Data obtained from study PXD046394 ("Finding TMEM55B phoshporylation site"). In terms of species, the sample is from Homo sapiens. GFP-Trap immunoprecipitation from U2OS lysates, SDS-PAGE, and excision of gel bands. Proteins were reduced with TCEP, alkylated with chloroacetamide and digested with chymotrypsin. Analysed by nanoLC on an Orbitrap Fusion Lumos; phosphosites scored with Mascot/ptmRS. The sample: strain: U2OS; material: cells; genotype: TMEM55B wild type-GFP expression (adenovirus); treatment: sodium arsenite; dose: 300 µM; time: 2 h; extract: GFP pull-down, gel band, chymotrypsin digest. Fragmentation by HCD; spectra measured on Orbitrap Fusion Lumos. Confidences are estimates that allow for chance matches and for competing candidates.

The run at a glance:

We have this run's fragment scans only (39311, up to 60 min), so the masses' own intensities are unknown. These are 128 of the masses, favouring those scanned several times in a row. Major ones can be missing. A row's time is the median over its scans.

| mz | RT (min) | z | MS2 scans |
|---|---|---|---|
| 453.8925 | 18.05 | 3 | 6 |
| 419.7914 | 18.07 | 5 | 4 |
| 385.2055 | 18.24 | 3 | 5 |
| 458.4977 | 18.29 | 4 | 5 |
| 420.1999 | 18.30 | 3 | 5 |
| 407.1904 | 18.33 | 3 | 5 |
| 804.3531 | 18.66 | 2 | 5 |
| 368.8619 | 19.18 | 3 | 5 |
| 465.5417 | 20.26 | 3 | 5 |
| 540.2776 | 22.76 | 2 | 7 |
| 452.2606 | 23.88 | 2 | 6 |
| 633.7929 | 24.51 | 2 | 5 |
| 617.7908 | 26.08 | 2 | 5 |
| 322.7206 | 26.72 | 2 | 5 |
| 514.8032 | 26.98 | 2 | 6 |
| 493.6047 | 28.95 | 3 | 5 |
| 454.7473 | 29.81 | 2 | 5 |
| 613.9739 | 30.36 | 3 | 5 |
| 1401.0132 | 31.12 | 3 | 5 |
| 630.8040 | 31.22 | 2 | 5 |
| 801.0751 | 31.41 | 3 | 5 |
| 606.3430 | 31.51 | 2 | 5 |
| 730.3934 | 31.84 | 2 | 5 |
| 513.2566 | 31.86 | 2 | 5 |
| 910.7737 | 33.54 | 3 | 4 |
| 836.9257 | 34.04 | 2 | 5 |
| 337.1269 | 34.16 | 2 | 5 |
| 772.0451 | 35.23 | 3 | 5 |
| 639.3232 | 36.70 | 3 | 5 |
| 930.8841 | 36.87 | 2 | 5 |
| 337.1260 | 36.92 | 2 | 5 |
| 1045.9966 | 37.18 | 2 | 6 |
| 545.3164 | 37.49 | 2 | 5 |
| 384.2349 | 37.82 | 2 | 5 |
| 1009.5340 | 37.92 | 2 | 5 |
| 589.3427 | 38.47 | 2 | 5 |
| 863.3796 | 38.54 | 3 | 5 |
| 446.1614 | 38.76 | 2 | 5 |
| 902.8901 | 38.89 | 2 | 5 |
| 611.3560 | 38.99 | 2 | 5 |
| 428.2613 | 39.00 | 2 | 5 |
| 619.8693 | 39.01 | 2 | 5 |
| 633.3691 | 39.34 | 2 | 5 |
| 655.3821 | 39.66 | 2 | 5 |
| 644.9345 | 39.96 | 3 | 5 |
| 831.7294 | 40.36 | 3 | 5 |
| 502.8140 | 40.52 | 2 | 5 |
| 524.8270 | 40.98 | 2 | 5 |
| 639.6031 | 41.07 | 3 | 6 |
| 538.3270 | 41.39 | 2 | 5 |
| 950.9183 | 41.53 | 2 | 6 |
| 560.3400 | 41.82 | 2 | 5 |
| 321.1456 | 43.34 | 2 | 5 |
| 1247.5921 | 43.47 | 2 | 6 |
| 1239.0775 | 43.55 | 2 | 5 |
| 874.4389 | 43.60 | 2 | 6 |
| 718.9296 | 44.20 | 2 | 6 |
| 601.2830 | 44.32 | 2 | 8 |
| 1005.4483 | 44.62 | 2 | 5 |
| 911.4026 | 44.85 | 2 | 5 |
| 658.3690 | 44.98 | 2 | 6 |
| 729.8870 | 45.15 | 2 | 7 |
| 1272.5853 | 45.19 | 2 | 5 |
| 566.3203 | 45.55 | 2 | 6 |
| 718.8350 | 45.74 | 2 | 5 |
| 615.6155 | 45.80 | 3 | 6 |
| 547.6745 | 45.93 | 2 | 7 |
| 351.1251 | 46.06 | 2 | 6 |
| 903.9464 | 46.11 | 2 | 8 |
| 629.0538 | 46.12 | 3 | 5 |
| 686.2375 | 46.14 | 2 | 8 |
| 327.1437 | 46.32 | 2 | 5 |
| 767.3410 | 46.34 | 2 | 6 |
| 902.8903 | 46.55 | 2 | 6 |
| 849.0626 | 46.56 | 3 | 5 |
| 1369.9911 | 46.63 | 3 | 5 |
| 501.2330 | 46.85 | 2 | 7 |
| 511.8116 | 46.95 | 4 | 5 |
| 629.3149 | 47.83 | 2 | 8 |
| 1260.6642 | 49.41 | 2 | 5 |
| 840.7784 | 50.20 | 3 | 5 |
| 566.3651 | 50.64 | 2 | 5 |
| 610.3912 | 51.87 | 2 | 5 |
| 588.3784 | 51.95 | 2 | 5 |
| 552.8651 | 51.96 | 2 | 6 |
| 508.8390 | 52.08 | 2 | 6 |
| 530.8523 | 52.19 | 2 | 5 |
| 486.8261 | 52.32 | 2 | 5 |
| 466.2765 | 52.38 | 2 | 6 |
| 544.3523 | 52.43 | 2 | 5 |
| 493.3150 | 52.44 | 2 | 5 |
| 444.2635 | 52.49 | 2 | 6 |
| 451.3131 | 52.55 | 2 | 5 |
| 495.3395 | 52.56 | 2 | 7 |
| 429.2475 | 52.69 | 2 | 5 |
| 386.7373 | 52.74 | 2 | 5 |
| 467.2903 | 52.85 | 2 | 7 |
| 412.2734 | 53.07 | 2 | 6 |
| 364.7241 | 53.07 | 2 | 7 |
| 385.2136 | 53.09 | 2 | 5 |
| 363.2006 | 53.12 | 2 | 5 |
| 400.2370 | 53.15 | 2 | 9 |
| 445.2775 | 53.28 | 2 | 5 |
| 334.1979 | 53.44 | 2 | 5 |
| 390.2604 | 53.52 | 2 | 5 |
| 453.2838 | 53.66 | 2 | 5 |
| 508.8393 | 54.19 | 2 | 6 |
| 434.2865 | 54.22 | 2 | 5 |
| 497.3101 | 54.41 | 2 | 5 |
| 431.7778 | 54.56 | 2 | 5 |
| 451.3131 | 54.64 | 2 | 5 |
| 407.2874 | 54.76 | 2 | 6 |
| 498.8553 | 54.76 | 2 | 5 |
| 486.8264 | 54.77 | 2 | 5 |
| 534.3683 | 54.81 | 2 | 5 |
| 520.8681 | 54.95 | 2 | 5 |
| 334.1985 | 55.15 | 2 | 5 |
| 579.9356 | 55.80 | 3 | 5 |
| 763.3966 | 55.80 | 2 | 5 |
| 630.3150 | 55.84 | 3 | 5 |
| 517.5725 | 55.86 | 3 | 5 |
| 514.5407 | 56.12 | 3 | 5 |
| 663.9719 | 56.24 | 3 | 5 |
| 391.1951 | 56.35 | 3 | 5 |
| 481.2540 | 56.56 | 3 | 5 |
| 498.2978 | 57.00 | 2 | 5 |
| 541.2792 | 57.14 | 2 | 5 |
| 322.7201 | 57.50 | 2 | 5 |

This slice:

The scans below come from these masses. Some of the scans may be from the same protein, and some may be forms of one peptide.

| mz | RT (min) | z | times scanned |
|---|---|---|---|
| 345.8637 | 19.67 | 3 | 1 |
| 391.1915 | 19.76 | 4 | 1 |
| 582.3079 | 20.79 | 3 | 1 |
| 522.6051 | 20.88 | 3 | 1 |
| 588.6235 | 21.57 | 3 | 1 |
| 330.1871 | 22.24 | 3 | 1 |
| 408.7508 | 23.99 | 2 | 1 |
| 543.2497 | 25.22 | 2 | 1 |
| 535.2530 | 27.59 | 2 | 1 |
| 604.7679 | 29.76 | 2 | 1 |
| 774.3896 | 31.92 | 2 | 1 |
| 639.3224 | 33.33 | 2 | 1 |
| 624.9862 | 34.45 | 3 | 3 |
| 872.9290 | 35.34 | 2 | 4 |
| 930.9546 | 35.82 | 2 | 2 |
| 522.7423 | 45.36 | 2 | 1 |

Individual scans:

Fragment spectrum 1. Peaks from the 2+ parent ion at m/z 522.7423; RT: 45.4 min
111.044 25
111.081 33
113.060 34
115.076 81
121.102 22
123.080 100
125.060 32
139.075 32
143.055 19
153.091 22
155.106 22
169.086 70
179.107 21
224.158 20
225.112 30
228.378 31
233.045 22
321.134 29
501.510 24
Peptide matches: none found

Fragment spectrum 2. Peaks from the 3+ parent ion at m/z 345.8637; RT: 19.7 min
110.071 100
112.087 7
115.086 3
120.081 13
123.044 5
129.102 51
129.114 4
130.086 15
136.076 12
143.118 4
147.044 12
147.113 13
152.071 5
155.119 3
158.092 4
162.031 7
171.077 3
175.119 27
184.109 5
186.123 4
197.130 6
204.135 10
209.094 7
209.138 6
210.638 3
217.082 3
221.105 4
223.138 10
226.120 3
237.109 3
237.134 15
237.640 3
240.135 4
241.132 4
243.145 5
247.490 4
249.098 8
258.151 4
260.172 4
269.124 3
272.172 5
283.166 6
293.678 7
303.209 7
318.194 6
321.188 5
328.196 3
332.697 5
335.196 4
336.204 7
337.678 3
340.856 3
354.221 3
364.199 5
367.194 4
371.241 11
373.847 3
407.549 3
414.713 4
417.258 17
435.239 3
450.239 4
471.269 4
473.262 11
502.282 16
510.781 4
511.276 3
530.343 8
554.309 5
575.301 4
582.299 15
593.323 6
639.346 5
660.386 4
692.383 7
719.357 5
Peptide matches: {"HVVHLM[+15.9949]VGK": "high, 99%"}
Protein: Serine protease FAM111B (FAM111B, Q6SJ93)
What each peak is:
m/z 110.071: Imm-H
m/z 129.102: y1-18
m/z 130.086: y1-17
m/z 147.113: y1
m/z 186.123: y2-18
m/z 204.135: y2
m/z 209.138: a2
m/z 237.134: b2
m/z 293.678: b5^2+
m/z 318.194: b3-18
m/z 336.204: b3
m/z 367.194: b6^2+
m/z 450.239: y4
m/z 473.262: b4

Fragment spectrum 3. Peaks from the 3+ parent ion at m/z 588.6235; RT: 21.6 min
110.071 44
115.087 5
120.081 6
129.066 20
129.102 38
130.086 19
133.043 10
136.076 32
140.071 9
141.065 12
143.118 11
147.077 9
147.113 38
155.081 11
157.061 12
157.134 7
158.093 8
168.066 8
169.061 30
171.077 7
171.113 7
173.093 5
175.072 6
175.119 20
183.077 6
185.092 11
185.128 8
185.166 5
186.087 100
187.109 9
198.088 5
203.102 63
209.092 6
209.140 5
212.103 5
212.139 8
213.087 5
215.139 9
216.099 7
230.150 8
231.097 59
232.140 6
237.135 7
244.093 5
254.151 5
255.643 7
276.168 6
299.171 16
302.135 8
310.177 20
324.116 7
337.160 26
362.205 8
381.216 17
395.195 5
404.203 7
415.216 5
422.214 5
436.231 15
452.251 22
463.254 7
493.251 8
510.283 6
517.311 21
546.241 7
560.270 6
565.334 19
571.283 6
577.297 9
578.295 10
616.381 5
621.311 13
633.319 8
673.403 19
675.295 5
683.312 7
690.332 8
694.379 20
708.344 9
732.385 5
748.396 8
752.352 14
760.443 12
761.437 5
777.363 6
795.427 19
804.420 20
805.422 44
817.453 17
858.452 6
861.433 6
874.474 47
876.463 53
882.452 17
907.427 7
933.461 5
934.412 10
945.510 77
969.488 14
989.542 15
Peptide matches: {"AQHVGQSSSSTELAAYK": "high, 99%"}
Protein: Carboxy-terminal domain RNA polymerase II polypeptide A small phosphatase 2 (CTDSP2, O14595)
What each peak is:
m/z 110.071: Imm-H
m/z 129.102: y1-18
m/z 130.086: y1-17
m/z 136.076: Imm-Y
m/z 147.077: y2-17^2+
m/z 147.113: y1
m/z 183.077: b2-17
m/z 310.177: y2
m/z 337.160: b3
m/z 381.216: y3
m/z 415.216: internal-TELA
m/z 422.214: internal-QHVG
m/z 436.231: b4
m/z 452.251: y4
m/z 493.251: b5
m/z 565.334: y5
m/z 621.311: b6
m/z 690.332: b7-18
m/z 694.379: y6
m/z 708.344: b7
m/z 777.363: b8-18
m/z 795.427: y7
m/z 882.452: y8
m/z 969.488: y9
Another precursor seems to contribute: GQIAGGINTGSAK, 2+, precursor 587.32. Ions: b2 186.087, b3 299.171, y4 362.205, y5 463.254, y6 577.297, y9 804.420

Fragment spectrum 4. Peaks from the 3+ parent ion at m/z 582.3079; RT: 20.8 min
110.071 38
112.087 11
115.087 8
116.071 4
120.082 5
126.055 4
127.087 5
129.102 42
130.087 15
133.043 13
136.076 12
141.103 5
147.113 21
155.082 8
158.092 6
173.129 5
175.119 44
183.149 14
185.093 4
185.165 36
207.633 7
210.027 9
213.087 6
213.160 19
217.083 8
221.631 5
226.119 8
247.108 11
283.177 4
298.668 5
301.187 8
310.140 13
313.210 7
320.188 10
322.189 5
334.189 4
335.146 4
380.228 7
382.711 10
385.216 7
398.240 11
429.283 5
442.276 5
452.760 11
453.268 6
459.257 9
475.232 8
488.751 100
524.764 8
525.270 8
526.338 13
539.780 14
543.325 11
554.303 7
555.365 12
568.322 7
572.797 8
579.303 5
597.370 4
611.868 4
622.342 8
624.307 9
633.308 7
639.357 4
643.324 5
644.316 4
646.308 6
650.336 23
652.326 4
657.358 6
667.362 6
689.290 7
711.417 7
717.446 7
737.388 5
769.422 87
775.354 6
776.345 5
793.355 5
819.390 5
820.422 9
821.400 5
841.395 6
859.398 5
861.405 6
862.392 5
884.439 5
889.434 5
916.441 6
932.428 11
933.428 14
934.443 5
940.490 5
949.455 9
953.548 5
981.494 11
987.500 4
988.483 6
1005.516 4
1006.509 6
Peptide matches: {"RREPGAPPDPETPAVR": "high, 99%"}
Protein: Rho guanine nucleotide exchange factor 10 (ARHGEF10, O15013)
What each peak is:
m/z 112.087: Imm-R-17
m/z 158.092: y1-17
m/z 175.119: y1
m/z 221.631: b3^2+
m/z 226.119: internal-PGA
m/z 298.668: b5^2+
m/z 310.140: internal-PPD
m/z 313.210: b2
m/z 334.189: b6^2+
m/z 382.711: b7^2+
m/z 385.216: y7^2+
m/z 442.276: y4
m/z 488.751: b9^2+
m/z 539.780: y10^2+
m/z 543.325: y5
m/z 579.303: b5-17
m/z 643.324: b12-18^2+
m/z 650.336: b6-17
m/z 652.326: b12^2+
m/z 667.362: b6
m/z 769.422: y7
m/z 884.439: y8
m/z 981.494: y9

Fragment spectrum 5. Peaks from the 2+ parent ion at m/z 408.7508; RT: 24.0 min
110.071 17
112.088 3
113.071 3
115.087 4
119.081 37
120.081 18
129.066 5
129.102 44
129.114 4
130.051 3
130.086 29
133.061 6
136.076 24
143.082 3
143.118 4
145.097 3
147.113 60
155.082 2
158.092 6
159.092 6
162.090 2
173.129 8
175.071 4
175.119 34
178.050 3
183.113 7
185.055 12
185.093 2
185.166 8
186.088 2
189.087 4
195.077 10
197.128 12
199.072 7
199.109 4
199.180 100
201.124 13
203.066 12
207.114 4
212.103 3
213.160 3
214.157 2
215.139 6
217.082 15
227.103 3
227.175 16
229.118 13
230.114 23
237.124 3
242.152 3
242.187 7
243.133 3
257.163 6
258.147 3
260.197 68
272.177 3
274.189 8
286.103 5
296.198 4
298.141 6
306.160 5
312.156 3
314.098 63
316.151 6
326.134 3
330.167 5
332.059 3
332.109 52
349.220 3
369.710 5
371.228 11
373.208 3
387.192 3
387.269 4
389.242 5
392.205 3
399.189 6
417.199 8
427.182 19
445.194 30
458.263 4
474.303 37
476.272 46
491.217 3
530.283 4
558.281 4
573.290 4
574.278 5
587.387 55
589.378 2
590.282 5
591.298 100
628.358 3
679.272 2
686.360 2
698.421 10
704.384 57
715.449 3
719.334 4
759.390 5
Peptide matches: {"TQISLVR": "fairly high, 90%"}
Protein: DNA-directed RNA polymerase II subunit RPB2 (POLR2B, P30876)
What each peak is:
m/z 112.088: Imm-R-17
m/z 129.114: Imm-R
m/z 158.092: y1-17
m/z 175.119: y1
m/z 212.103: b2-18
m/z 230.114: b2
m/z 257.163: y2-17
m/z 274.189: y2
m/z 349.220: y6-18^2+
m/z 387.269: y3
m/z 474.303: y4
m/z 587.387: y5
m/z 698.421: y6-17
m/z 715.449: y6

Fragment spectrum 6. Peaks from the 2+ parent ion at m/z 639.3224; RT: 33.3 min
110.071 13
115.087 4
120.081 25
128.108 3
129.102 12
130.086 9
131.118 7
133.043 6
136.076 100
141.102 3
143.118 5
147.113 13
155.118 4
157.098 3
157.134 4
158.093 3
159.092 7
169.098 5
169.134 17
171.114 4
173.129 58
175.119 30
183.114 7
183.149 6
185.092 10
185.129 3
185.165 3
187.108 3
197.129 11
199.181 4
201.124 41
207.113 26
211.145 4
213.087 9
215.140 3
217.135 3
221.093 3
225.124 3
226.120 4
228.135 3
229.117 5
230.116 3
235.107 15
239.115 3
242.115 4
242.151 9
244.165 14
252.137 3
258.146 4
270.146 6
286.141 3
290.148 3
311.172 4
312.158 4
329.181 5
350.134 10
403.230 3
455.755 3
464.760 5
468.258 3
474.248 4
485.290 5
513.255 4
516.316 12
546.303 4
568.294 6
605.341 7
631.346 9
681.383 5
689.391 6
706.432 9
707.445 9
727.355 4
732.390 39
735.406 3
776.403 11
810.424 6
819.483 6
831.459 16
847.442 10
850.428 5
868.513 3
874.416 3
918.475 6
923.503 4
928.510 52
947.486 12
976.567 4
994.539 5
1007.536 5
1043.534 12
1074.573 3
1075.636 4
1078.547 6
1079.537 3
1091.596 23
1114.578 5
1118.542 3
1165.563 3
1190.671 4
Peptide matches: {"YADPVTDLLDR": "high, 99%"}
Protein: Carboxy-terminal domain RNA polymerase II polypeptide A small phosphatase 2 (CTDSP2, O14595)
What each peak is:
m/z 136.076: Imm-Y
m/z 158.093: y1-17
m/z 175.119: y1
m/z 207.113: a2
m/z 235.107: b2
m/z 290.148: y2
m/z 312.158: internal-DPV
m/z 350.134: b3
m/z 403.230: y3
m/z 455.755: y8-18^2+
m/z 464.760: y8^2+
m/z 516.316: y4
m/z 631.346: y5
m/z 732.390: y6
m/z 831.459: y7
m/z 928.510: y8
m/z 1043.534: y9
m/z 1114.578: y10

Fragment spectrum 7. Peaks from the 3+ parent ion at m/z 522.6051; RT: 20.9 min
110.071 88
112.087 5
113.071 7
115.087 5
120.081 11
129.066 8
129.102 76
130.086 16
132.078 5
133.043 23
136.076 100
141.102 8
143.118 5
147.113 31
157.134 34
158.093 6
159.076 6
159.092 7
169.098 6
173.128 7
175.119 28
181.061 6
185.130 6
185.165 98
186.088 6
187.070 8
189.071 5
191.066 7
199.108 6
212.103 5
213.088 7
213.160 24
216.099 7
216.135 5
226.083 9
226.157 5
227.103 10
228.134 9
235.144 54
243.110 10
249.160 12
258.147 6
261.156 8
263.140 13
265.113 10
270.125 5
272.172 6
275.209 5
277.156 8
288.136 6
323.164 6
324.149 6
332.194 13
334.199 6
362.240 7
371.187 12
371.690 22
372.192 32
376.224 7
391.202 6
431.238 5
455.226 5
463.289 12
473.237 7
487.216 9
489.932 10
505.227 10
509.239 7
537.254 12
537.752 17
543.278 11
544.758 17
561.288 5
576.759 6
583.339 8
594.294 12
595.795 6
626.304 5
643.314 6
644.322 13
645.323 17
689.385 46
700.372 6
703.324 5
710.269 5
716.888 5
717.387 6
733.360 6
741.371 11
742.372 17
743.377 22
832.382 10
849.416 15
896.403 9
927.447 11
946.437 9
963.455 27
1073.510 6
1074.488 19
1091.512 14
Peptide matches: {"VIYVQNC[+57.0215]PETSKK": "high, 99%"}
Protein: E3 ubiquitin-protein ligase MARCHF8 (MARCHF8, Q5T0T0)
What each peak is:
m/z 129.102: y1-18
m/z 130.086: y1-17
m/z 133.043: Imm-C(cam)
m/z 136.076: Imm-Y
m/z 147.113: y1
m/z 185.165: a2
m/z 213.160: b2
m/z 275.209: y2
m/z 362.240: y3
m/z 376.224: b3
m/z 463.289: y4
m/z 537.254: y9-18^2+
m/z 537.752: y9-17^2+
m/z 543.278: internal-PETSK
m/z 595.795: y10^2+
m/z 689.385: y6
m/z 700.372: b6-17
m/z 717.387: b6
m/z 832.382: y7-17
m/z 849.416: y7
m/z 946.437: y8-17
m/z 963.455: y8
m/z 1073.510: y9-18
m/z 1074.488: y9-17
m/z 1091.512: y9

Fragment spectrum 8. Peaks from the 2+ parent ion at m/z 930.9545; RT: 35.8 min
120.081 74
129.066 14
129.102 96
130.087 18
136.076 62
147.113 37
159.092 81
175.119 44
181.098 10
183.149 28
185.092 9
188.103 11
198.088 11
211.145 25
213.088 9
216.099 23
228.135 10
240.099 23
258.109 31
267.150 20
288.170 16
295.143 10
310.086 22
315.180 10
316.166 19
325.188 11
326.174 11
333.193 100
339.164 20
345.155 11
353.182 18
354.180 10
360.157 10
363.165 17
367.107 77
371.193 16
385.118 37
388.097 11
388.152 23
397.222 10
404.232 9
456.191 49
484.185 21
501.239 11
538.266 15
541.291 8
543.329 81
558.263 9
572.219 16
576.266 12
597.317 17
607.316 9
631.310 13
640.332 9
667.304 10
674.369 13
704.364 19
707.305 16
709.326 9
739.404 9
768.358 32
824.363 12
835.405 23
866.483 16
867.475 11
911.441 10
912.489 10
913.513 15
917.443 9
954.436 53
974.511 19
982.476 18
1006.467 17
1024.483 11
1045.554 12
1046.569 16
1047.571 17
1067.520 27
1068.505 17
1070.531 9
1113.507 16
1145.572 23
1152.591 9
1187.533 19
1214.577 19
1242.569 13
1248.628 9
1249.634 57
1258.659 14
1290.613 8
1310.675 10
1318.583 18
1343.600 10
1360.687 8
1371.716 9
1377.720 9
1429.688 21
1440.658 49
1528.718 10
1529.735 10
Peptide matches: {"C[+39.9949]PSGVKPDLSYMPIWK": "medium, 70%"}
Protein: Receptor tyrosine-protein kinase erbB-2 (ERBB2, P04626), if the peptide is right
What each peak is:
m/z 129.102: y1-18
m/z 130.087: y1-17
m/z 136.076: Imm-Y
m/z 147.113: y1
m/z 159.092: Imm-W
m/z 310.086: b3-18
m/z 315.180: y2-18
m/z 316.166: y2-17
m/z 326.174: internal-PDL
m/z 333.193: y2
m/z 367.107: b4-18
m/z 385.118: b4
m/z 397.222: internal-PIW
m/z 456.191: a5
m/z 484.185: b5
m/z 543.329: y4
m/z 576.266: internal-PDLSY
m/z 674.369: y5
m/z 707.305: internal-PDLSYM
m/z 709.326: b7
m/z 824.363: b8
m/z 1006.467: b10-18
m/z 1024.483: b10
m/z 1152.591: y9
m/z 1187.533: b11
m/z 1249.634: y10
m/z 1318.583: b12
m/z 1360.687: y11-17
m/z 1377.720: y11
m/z 1528.718: b14

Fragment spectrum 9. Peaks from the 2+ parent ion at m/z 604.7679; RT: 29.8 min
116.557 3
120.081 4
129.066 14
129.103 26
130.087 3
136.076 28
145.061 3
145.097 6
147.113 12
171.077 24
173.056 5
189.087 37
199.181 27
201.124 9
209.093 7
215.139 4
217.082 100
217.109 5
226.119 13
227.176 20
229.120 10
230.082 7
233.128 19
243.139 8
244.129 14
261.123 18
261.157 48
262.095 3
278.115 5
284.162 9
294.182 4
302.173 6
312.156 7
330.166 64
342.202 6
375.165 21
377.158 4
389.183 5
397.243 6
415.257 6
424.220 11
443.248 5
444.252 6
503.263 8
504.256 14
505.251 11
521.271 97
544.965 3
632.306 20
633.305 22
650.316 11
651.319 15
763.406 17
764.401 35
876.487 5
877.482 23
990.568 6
Peptide matches: unknown
A peptide near this m/z would explain some peaks: TDLLLEPYNK, 2+, precursor 603.32. Ions: y1 147.113, b2 217.082, y2 261.157, b3 330.166, y3 424.220, b4 443.248, y4 521.271, y5 650.316, y7 876.487

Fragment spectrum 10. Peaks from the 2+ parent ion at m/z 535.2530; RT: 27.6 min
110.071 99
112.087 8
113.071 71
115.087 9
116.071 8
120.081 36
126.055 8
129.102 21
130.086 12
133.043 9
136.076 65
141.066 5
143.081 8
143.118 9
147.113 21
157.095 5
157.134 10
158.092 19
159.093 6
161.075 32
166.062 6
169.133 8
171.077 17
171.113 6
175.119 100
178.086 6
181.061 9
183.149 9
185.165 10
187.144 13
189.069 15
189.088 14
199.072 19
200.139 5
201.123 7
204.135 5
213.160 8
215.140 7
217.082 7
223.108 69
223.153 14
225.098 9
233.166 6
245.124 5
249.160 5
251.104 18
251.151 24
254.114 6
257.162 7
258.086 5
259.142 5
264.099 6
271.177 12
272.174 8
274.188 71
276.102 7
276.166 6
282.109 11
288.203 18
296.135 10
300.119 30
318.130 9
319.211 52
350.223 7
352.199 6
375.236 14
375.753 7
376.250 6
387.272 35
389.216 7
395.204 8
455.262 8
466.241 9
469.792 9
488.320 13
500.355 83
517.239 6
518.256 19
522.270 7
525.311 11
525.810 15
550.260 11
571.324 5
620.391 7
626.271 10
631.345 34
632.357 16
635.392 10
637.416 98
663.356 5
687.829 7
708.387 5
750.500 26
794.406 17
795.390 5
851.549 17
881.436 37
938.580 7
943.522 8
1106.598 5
Peptide matches: {"GMSYLEDVR": "high, 99%"}
Protein: Receptor tyrosine-protein kinase erbB-2 (ERBB2, P04626)
What each peak is:
m/z 112.087: Imm-R-17
m/z 136.076: Imm-Y
m/z 158.092: y1-17
m/z 161.075: a2
m/z 175.119: y1
m/z 189.069: b2
m/z 257.162: y2-17
m/z 274.188: y2
m/z 276.102: b3
m/z 389.216: y3
m/z 518.256: y4
m/z 631.345: y5
m/z 794.406: y6
m/z 881.436: y7
Another precursor seems to contribute: SHAVAC[+57.0215]VNQFIISR, 3+, precursor 534.61. Ions: b2 225.098, b3 296.135, y3 375.236, b4 395.204, b5 466.241, y4 488.320, b6 626.271, y5 635.392

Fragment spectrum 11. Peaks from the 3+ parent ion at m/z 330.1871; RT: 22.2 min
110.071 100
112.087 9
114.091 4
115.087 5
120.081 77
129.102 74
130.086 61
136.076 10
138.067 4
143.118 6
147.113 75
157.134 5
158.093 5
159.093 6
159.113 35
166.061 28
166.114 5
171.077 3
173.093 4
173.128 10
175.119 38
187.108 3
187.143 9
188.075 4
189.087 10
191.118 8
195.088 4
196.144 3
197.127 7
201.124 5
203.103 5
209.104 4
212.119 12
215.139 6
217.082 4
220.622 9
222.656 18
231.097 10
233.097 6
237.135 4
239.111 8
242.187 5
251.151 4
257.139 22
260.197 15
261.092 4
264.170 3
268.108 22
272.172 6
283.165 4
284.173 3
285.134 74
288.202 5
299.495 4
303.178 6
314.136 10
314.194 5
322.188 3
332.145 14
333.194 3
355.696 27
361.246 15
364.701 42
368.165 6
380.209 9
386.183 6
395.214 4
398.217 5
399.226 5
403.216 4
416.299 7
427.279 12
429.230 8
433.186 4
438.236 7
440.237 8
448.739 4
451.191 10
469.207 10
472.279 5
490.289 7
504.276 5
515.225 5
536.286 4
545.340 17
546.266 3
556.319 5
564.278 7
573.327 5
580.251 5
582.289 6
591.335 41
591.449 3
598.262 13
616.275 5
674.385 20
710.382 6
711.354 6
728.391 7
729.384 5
Peptide matches: {"LFHTETLK": "high, 99%"}
Protein: Rho guanine nucleotide exchange factor 10 (ARHGEF10, O15013)
What each peak is:
m/z 110.071: Imm-H
m/z 120.081: Imm-F
m/z 129.102: y1-18
m/z 130.086: y1-17
m/z 147.113: y1
m/z 187.143: internal-TL-28
m/z 197.127: internal-TL-18
m/z 203.103: internal-TE-28
m/z 215.139: internal-TL
m/z 231.097: internal-TE
m/z 237.135: y4-17^2+
m/z 242.187: y2-18
m/z 257.139: internal-FH-28
m/z 260.197: y2
m/z 285.134: internal-FH
m/z 314.136: internal-TET-18
m/z 332.145: internal-TET
m/z 355.696: y6-18^2+
m/z 361.246: y3
m/z 364.701: y6^2+
m/z 380.209: b3-18
m/z 386.183: internal-FHT
m/z 398.217: b3
m/z 429.230: y7-18^2+
m/z 438.236: y7^2+
m/z 469.207: internal-HTET
m/z 472.279: y4-18
m/z 490.289: y4
m/z 515.225: internal-FHTE
m/z 573.327: y5-18
m/z 591.335: y5
m/z 710.382: y6-18
m/z 711.354: b6-18
m/z 728.391: y6

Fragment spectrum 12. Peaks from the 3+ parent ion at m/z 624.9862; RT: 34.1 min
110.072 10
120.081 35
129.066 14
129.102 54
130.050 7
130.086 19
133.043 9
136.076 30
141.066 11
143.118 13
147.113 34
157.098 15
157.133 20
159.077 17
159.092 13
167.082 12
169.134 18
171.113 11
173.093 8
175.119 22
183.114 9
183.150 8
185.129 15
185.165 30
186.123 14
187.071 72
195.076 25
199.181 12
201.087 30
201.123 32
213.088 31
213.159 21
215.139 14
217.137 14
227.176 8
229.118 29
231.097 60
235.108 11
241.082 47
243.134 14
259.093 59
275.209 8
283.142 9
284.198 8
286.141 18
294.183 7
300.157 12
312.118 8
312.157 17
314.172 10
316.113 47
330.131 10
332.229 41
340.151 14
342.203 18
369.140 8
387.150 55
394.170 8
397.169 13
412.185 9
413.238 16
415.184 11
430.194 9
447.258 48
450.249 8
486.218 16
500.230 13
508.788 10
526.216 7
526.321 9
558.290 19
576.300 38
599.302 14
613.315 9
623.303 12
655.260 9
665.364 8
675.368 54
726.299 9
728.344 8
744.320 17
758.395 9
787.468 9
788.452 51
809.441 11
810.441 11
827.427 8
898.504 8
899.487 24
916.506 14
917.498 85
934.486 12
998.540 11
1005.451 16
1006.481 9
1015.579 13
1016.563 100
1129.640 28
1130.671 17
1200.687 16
Peptide matches: {"AEEQGTQLWDPTKNKK": "fairly high, 90%"}
Protein: TOMM20-like protein 1 (TOMM20L, Q6UXN7)
What each peak is:
m/z 129.102: y1-18
m/z 130.086: y1-17
m/z 147.113: y1
m/z 159.092: Imm-W
m/z 173.093: a2
m/z 201.087: b2
m/z 275.209: y2
m/z 312.118: b3-18
m/z 330.131: b3
m/z 508.788: y8^2+
m/z 744.320: b7
m/z 998.540: y8-18
m/z 1016.563: y8
m/z 1129.640: y9

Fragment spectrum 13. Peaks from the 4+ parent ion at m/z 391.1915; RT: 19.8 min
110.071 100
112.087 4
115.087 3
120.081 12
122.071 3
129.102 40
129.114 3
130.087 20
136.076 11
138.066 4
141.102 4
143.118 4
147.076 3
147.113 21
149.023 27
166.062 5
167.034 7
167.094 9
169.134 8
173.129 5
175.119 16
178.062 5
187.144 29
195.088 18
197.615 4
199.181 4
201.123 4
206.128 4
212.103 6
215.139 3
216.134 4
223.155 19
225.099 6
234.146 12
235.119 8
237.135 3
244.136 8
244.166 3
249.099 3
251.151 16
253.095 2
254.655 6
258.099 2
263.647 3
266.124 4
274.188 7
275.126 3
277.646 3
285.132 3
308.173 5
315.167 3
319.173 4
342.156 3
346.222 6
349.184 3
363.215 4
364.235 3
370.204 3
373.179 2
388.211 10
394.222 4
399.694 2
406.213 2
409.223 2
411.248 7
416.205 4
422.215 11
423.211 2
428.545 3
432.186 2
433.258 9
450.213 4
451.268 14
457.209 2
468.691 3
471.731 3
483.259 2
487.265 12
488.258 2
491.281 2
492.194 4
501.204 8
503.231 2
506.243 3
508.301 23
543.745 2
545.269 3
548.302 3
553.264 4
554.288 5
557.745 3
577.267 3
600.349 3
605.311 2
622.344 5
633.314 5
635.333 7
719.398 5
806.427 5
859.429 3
Peptide matches: {"TLGHFM[+15.9949]SHSSNISK": "high, 99%"}
Protein: E3 ubiquitin-protein ligase MARCHF8 (MARCHF8, Q5T0T0)
What each peak is:
m/z 110.071: Imm-H
m/z 120.081: Imm-F
m/z 129.102: y1-18
m/z 130.087: y1-17
m/z 147.113: y1
m/z 187.144: a2
m/z 215.139: b2
m/z 216.134: y2-18
m/z 234.146: y2
m/z 244.166: a3
m/z 308.173: internal-LGH
m/z 315.167: internal-SNI
m/z 342.156: internal-GHF
m/z 409.223: b4
m/z 545.269: y10-64^2+
m/z 548.302: y5
m/z 577.267: y10^2+
m/z 635.333: y6
m/z 859.429: y8
Another precursor seems to contribute: HIISPNPHVR, 3+, precursor 390.56. Ions: y1 175.119, b2 251.151, y2 274.188, b3 364.235, y3 411.248, b4 451.268, y4 508.301, y5 622.344, y6 719.398, y7 806.427

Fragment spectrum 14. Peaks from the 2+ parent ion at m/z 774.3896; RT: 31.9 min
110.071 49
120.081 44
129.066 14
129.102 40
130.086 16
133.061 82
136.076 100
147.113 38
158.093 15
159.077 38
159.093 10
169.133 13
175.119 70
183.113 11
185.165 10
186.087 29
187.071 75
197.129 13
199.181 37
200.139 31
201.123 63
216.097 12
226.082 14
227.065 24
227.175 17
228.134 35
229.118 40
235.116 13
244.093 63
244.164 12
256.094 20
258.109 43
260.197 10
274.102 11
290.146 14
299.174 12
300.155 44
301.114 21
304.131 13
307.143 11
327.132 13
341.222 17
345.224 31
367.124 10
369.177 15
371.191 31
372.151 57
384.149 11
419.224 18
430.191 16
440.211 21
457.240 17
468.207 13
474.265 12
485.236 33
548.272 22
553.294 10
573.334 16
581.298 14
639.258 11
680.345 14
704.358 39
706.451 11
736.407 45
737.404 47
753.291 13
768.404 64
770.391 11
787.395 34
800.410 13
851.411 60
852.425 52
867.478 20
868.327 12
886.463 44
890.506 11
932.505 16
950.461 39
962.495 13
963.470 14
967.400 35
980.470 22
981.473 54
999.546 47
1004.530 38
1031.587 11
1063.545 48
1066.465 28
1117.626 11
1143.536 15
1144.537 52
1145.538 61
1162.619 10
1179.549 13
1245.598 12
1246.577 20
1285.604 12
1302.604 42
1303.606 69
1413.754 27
Peptide matches: {"DAANILVM[+15.9949]GVENSAK": "high, 99%"}
Protein: Required for meiotic nuclear division protein 1 homolog (RMND1, Q9NWS8)
What each peak is:
m/z 129.102: y1-18
m/z 130.086: y1-17
m/z 147.113: y1
m/z 159.077: a2
m/z 187.071: b2
m/z 200.139: y2-18
m/z 201.123: y2-17
m/z 258.109: b3
m/z 372.151: b4
m/z 419.224: y4
m/z 457.240: a5
m/z 468.207: b5-17
m/z 485.236: b5
m/z 548.272: y5
m/z 581.298: b6-17
m/z 704.358: y7
m/z 787.395: y8-64
m/z 886.463: y9-64
m/z 950.461: y9
m/z 999.546: y10-64
m/z 1063.545: y10
Another precursor seems to contribute: DQGTYEDYVEGLR, 2+, precursor 772.85. Ions: y1 175.119, b2 244.093, b3 301.114, y3 345.224, y4 474.265, y5 573.334, y8 980.470, y9 1143.536

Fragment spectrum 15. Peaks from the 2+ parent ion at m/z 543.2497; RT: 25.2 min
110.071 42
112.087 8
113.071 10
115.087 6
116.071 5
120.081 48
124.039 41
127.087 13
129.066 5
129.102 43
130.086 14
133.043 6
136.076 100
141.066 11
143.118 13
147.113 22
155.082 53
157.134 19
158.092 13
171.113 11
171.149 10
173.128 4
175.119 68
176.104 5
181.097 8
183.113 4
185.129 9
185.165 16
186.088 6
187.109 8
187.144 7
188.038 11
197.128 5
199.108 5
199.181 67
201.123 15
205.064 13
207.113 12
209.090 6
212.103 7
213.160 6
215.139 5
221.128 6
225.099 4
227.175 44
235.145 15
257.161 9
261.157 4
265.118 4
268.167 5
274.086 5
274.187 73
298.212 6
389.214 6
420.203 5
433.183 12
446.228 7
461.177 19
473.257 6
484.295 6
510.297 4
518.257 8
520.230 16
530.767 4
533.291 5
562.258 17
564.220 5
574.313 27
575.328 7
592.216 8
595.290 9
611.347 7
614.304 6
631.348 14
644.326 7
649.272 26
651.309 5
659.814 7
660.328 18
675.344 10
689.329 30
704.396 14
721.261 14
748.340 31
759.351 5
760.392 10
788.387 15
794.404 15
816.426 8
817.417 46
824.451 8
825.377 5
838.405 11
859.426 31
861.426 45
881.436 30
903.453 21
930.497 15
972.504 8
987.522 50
Relative to scan 10, this peptide measures about 15.99 Da heavier. Recurring here: that scan's y1, y2, y3, y4, y6 and y7. Shifted by that mass: that scan's b2 to 205.064.
Peptide matches: {"GM[+15.9949]SYLEDVR": "high, 99%"}
Protein: Receptor tyrosine-protein kinase erbB-2 (ERBB2, P04626)
What each peak is:
m/z 112.087: Imm-R-17
m/z 136.076: Imm-Y
m/z 141.066: b2-64
m/z 158.092: y1-17
m/z 175.119: y1
m/z 205.064: b2
m/z 257.161: y2-17
m/z 274.086: b3-18
m/z 274.187: y2
m/z 389.214: y3
m/z 518.257: y4
m/z 794.404: y6
m/z 881.436: y7

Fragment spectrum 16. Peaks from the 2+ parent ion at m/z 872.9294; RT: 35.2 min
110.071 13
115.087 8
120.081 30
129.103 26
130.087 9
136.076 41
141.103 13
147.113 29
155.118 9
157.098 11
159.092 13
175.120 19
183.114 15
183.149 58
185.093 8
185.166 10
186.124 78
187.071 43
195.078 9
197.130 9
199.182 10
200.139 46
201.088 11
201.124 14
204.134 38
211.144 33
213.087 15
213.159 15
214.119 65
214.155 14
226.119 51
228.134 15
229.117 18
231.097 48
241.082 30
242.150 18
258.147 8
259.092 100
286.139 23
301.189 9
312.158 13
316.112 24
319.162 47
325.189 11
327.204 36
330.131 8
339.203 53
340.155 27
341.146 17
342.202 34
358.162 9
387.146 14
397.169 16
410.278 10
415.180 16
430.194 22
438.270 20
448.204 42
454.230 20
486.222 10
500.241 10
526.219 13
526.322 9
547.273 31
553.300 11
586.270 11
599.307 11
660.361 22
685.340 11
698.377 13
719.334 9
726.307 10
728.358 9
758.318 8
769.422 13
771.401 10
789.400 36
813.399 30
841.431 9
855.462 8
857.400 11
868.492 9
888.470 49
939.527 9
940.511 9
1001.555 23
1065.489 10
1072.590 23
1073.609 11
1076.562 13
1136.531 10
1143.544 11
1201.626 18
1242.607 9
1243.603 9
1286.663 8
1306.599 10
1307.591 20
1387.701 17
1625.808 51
Peptide matches: {"AEEQGTQLWDPTKNK": "low, 40%", "EEVGEEAIVELVENGK selected as M+1": "very low, 10%"}
Protein: TOMM20-like protein 1 (TOMM20L, Q6UXN7), if the peptide is right
What each peak is (first sequence):
m/z 129.103: y1-18
m/z 130.087: y1-17
m/z 147.113: y1
m/z 159.092: Imm-W
m/z 201.088: b2
m/z 330.131: b3
m/z 726.307: b7-18
m/z 857.400: b8
m/z 888.470: y7
m/z 1001.555: y8
Another precursor seems to contribute: NVLLDPQLVPGGGASEMAVAHALTEK, 3+, precursor 873.13. Ions: b2 214.119, b3 327.204, y7 769.422, y8 868.492, y9 939.527, y17 1625.808

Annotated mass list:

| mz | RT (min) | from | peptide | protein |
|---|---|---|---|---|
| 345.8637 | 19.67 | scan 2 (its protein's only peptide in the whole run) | HVVHLM[+15.9949]VGK | FAM111B (rests on one peptide) |
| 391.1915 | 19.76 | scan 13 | TLGHFM[+15.9949]SHSSNISK | MARCHF8 |
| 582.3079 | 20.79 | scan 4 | RREPGAPPDPETPAVR | ARHGEF10 |
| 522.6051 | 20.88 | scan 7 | VIYVQNC[+57.0215]PETSKK | MARCHF8 |
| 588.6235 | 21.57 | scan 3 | AQHVGQSSSSTELAAYK | CTDSP2 |
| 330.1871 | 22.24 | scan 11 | LFHTETLK | ARHGEF10 |
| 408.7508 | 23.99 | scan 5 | TQISLVR | POLR2B |
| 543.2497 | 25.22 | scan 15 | GM[+15.9949]SYLEDVR | ERBB2 |
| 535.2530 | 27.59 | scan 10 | GMSYLEDVR | ERBB2 |
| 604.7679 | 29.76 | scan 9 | unassigned | - |
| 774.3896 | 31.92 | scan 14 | DAANILVM[+15.9949]GVENSAK | RMND1 |
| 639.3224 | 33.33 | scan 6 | YADPVTDLLDR | CTDSP2 |
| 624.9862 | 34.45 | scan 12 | AEEQGTQLWDPTKNKK | TOMM20L |
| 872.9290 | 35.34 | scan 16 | AEEQGTQLWDPTKNK (only a guess) | TOMM20L, if the peptide is right |
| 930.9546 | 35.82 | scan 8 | C[+39.9949]PSGVKPDLSYMPIWK (uncertain) | ERBB2, if the peptide is right |
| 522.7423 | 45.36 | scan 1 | unassigned | - |

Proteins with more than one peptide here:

- Scans 3 and 6: 2 peptides of Carboxy-terminal domain RNA polymerase II polypeptide A small phosphatase 2 (CTDSP2, O14595). These scans cover residues 47-63 and 169-179 of its 271 residues.
- Scans 4 and 11: 2 peptides of Rho guanine nucleotide exchange factor 10 (ARHGEF10, O15013). These scans cover residues 969-984 and 1134-1141 of its 1369 residues.
- Scans 7 and 13: 2 peptides of E3 ubiquitin-protein ligase MARCHF8 (MARCHF8, Q5T0T0). These scans cover residues 38-51 and 235-247 of its 291 residues.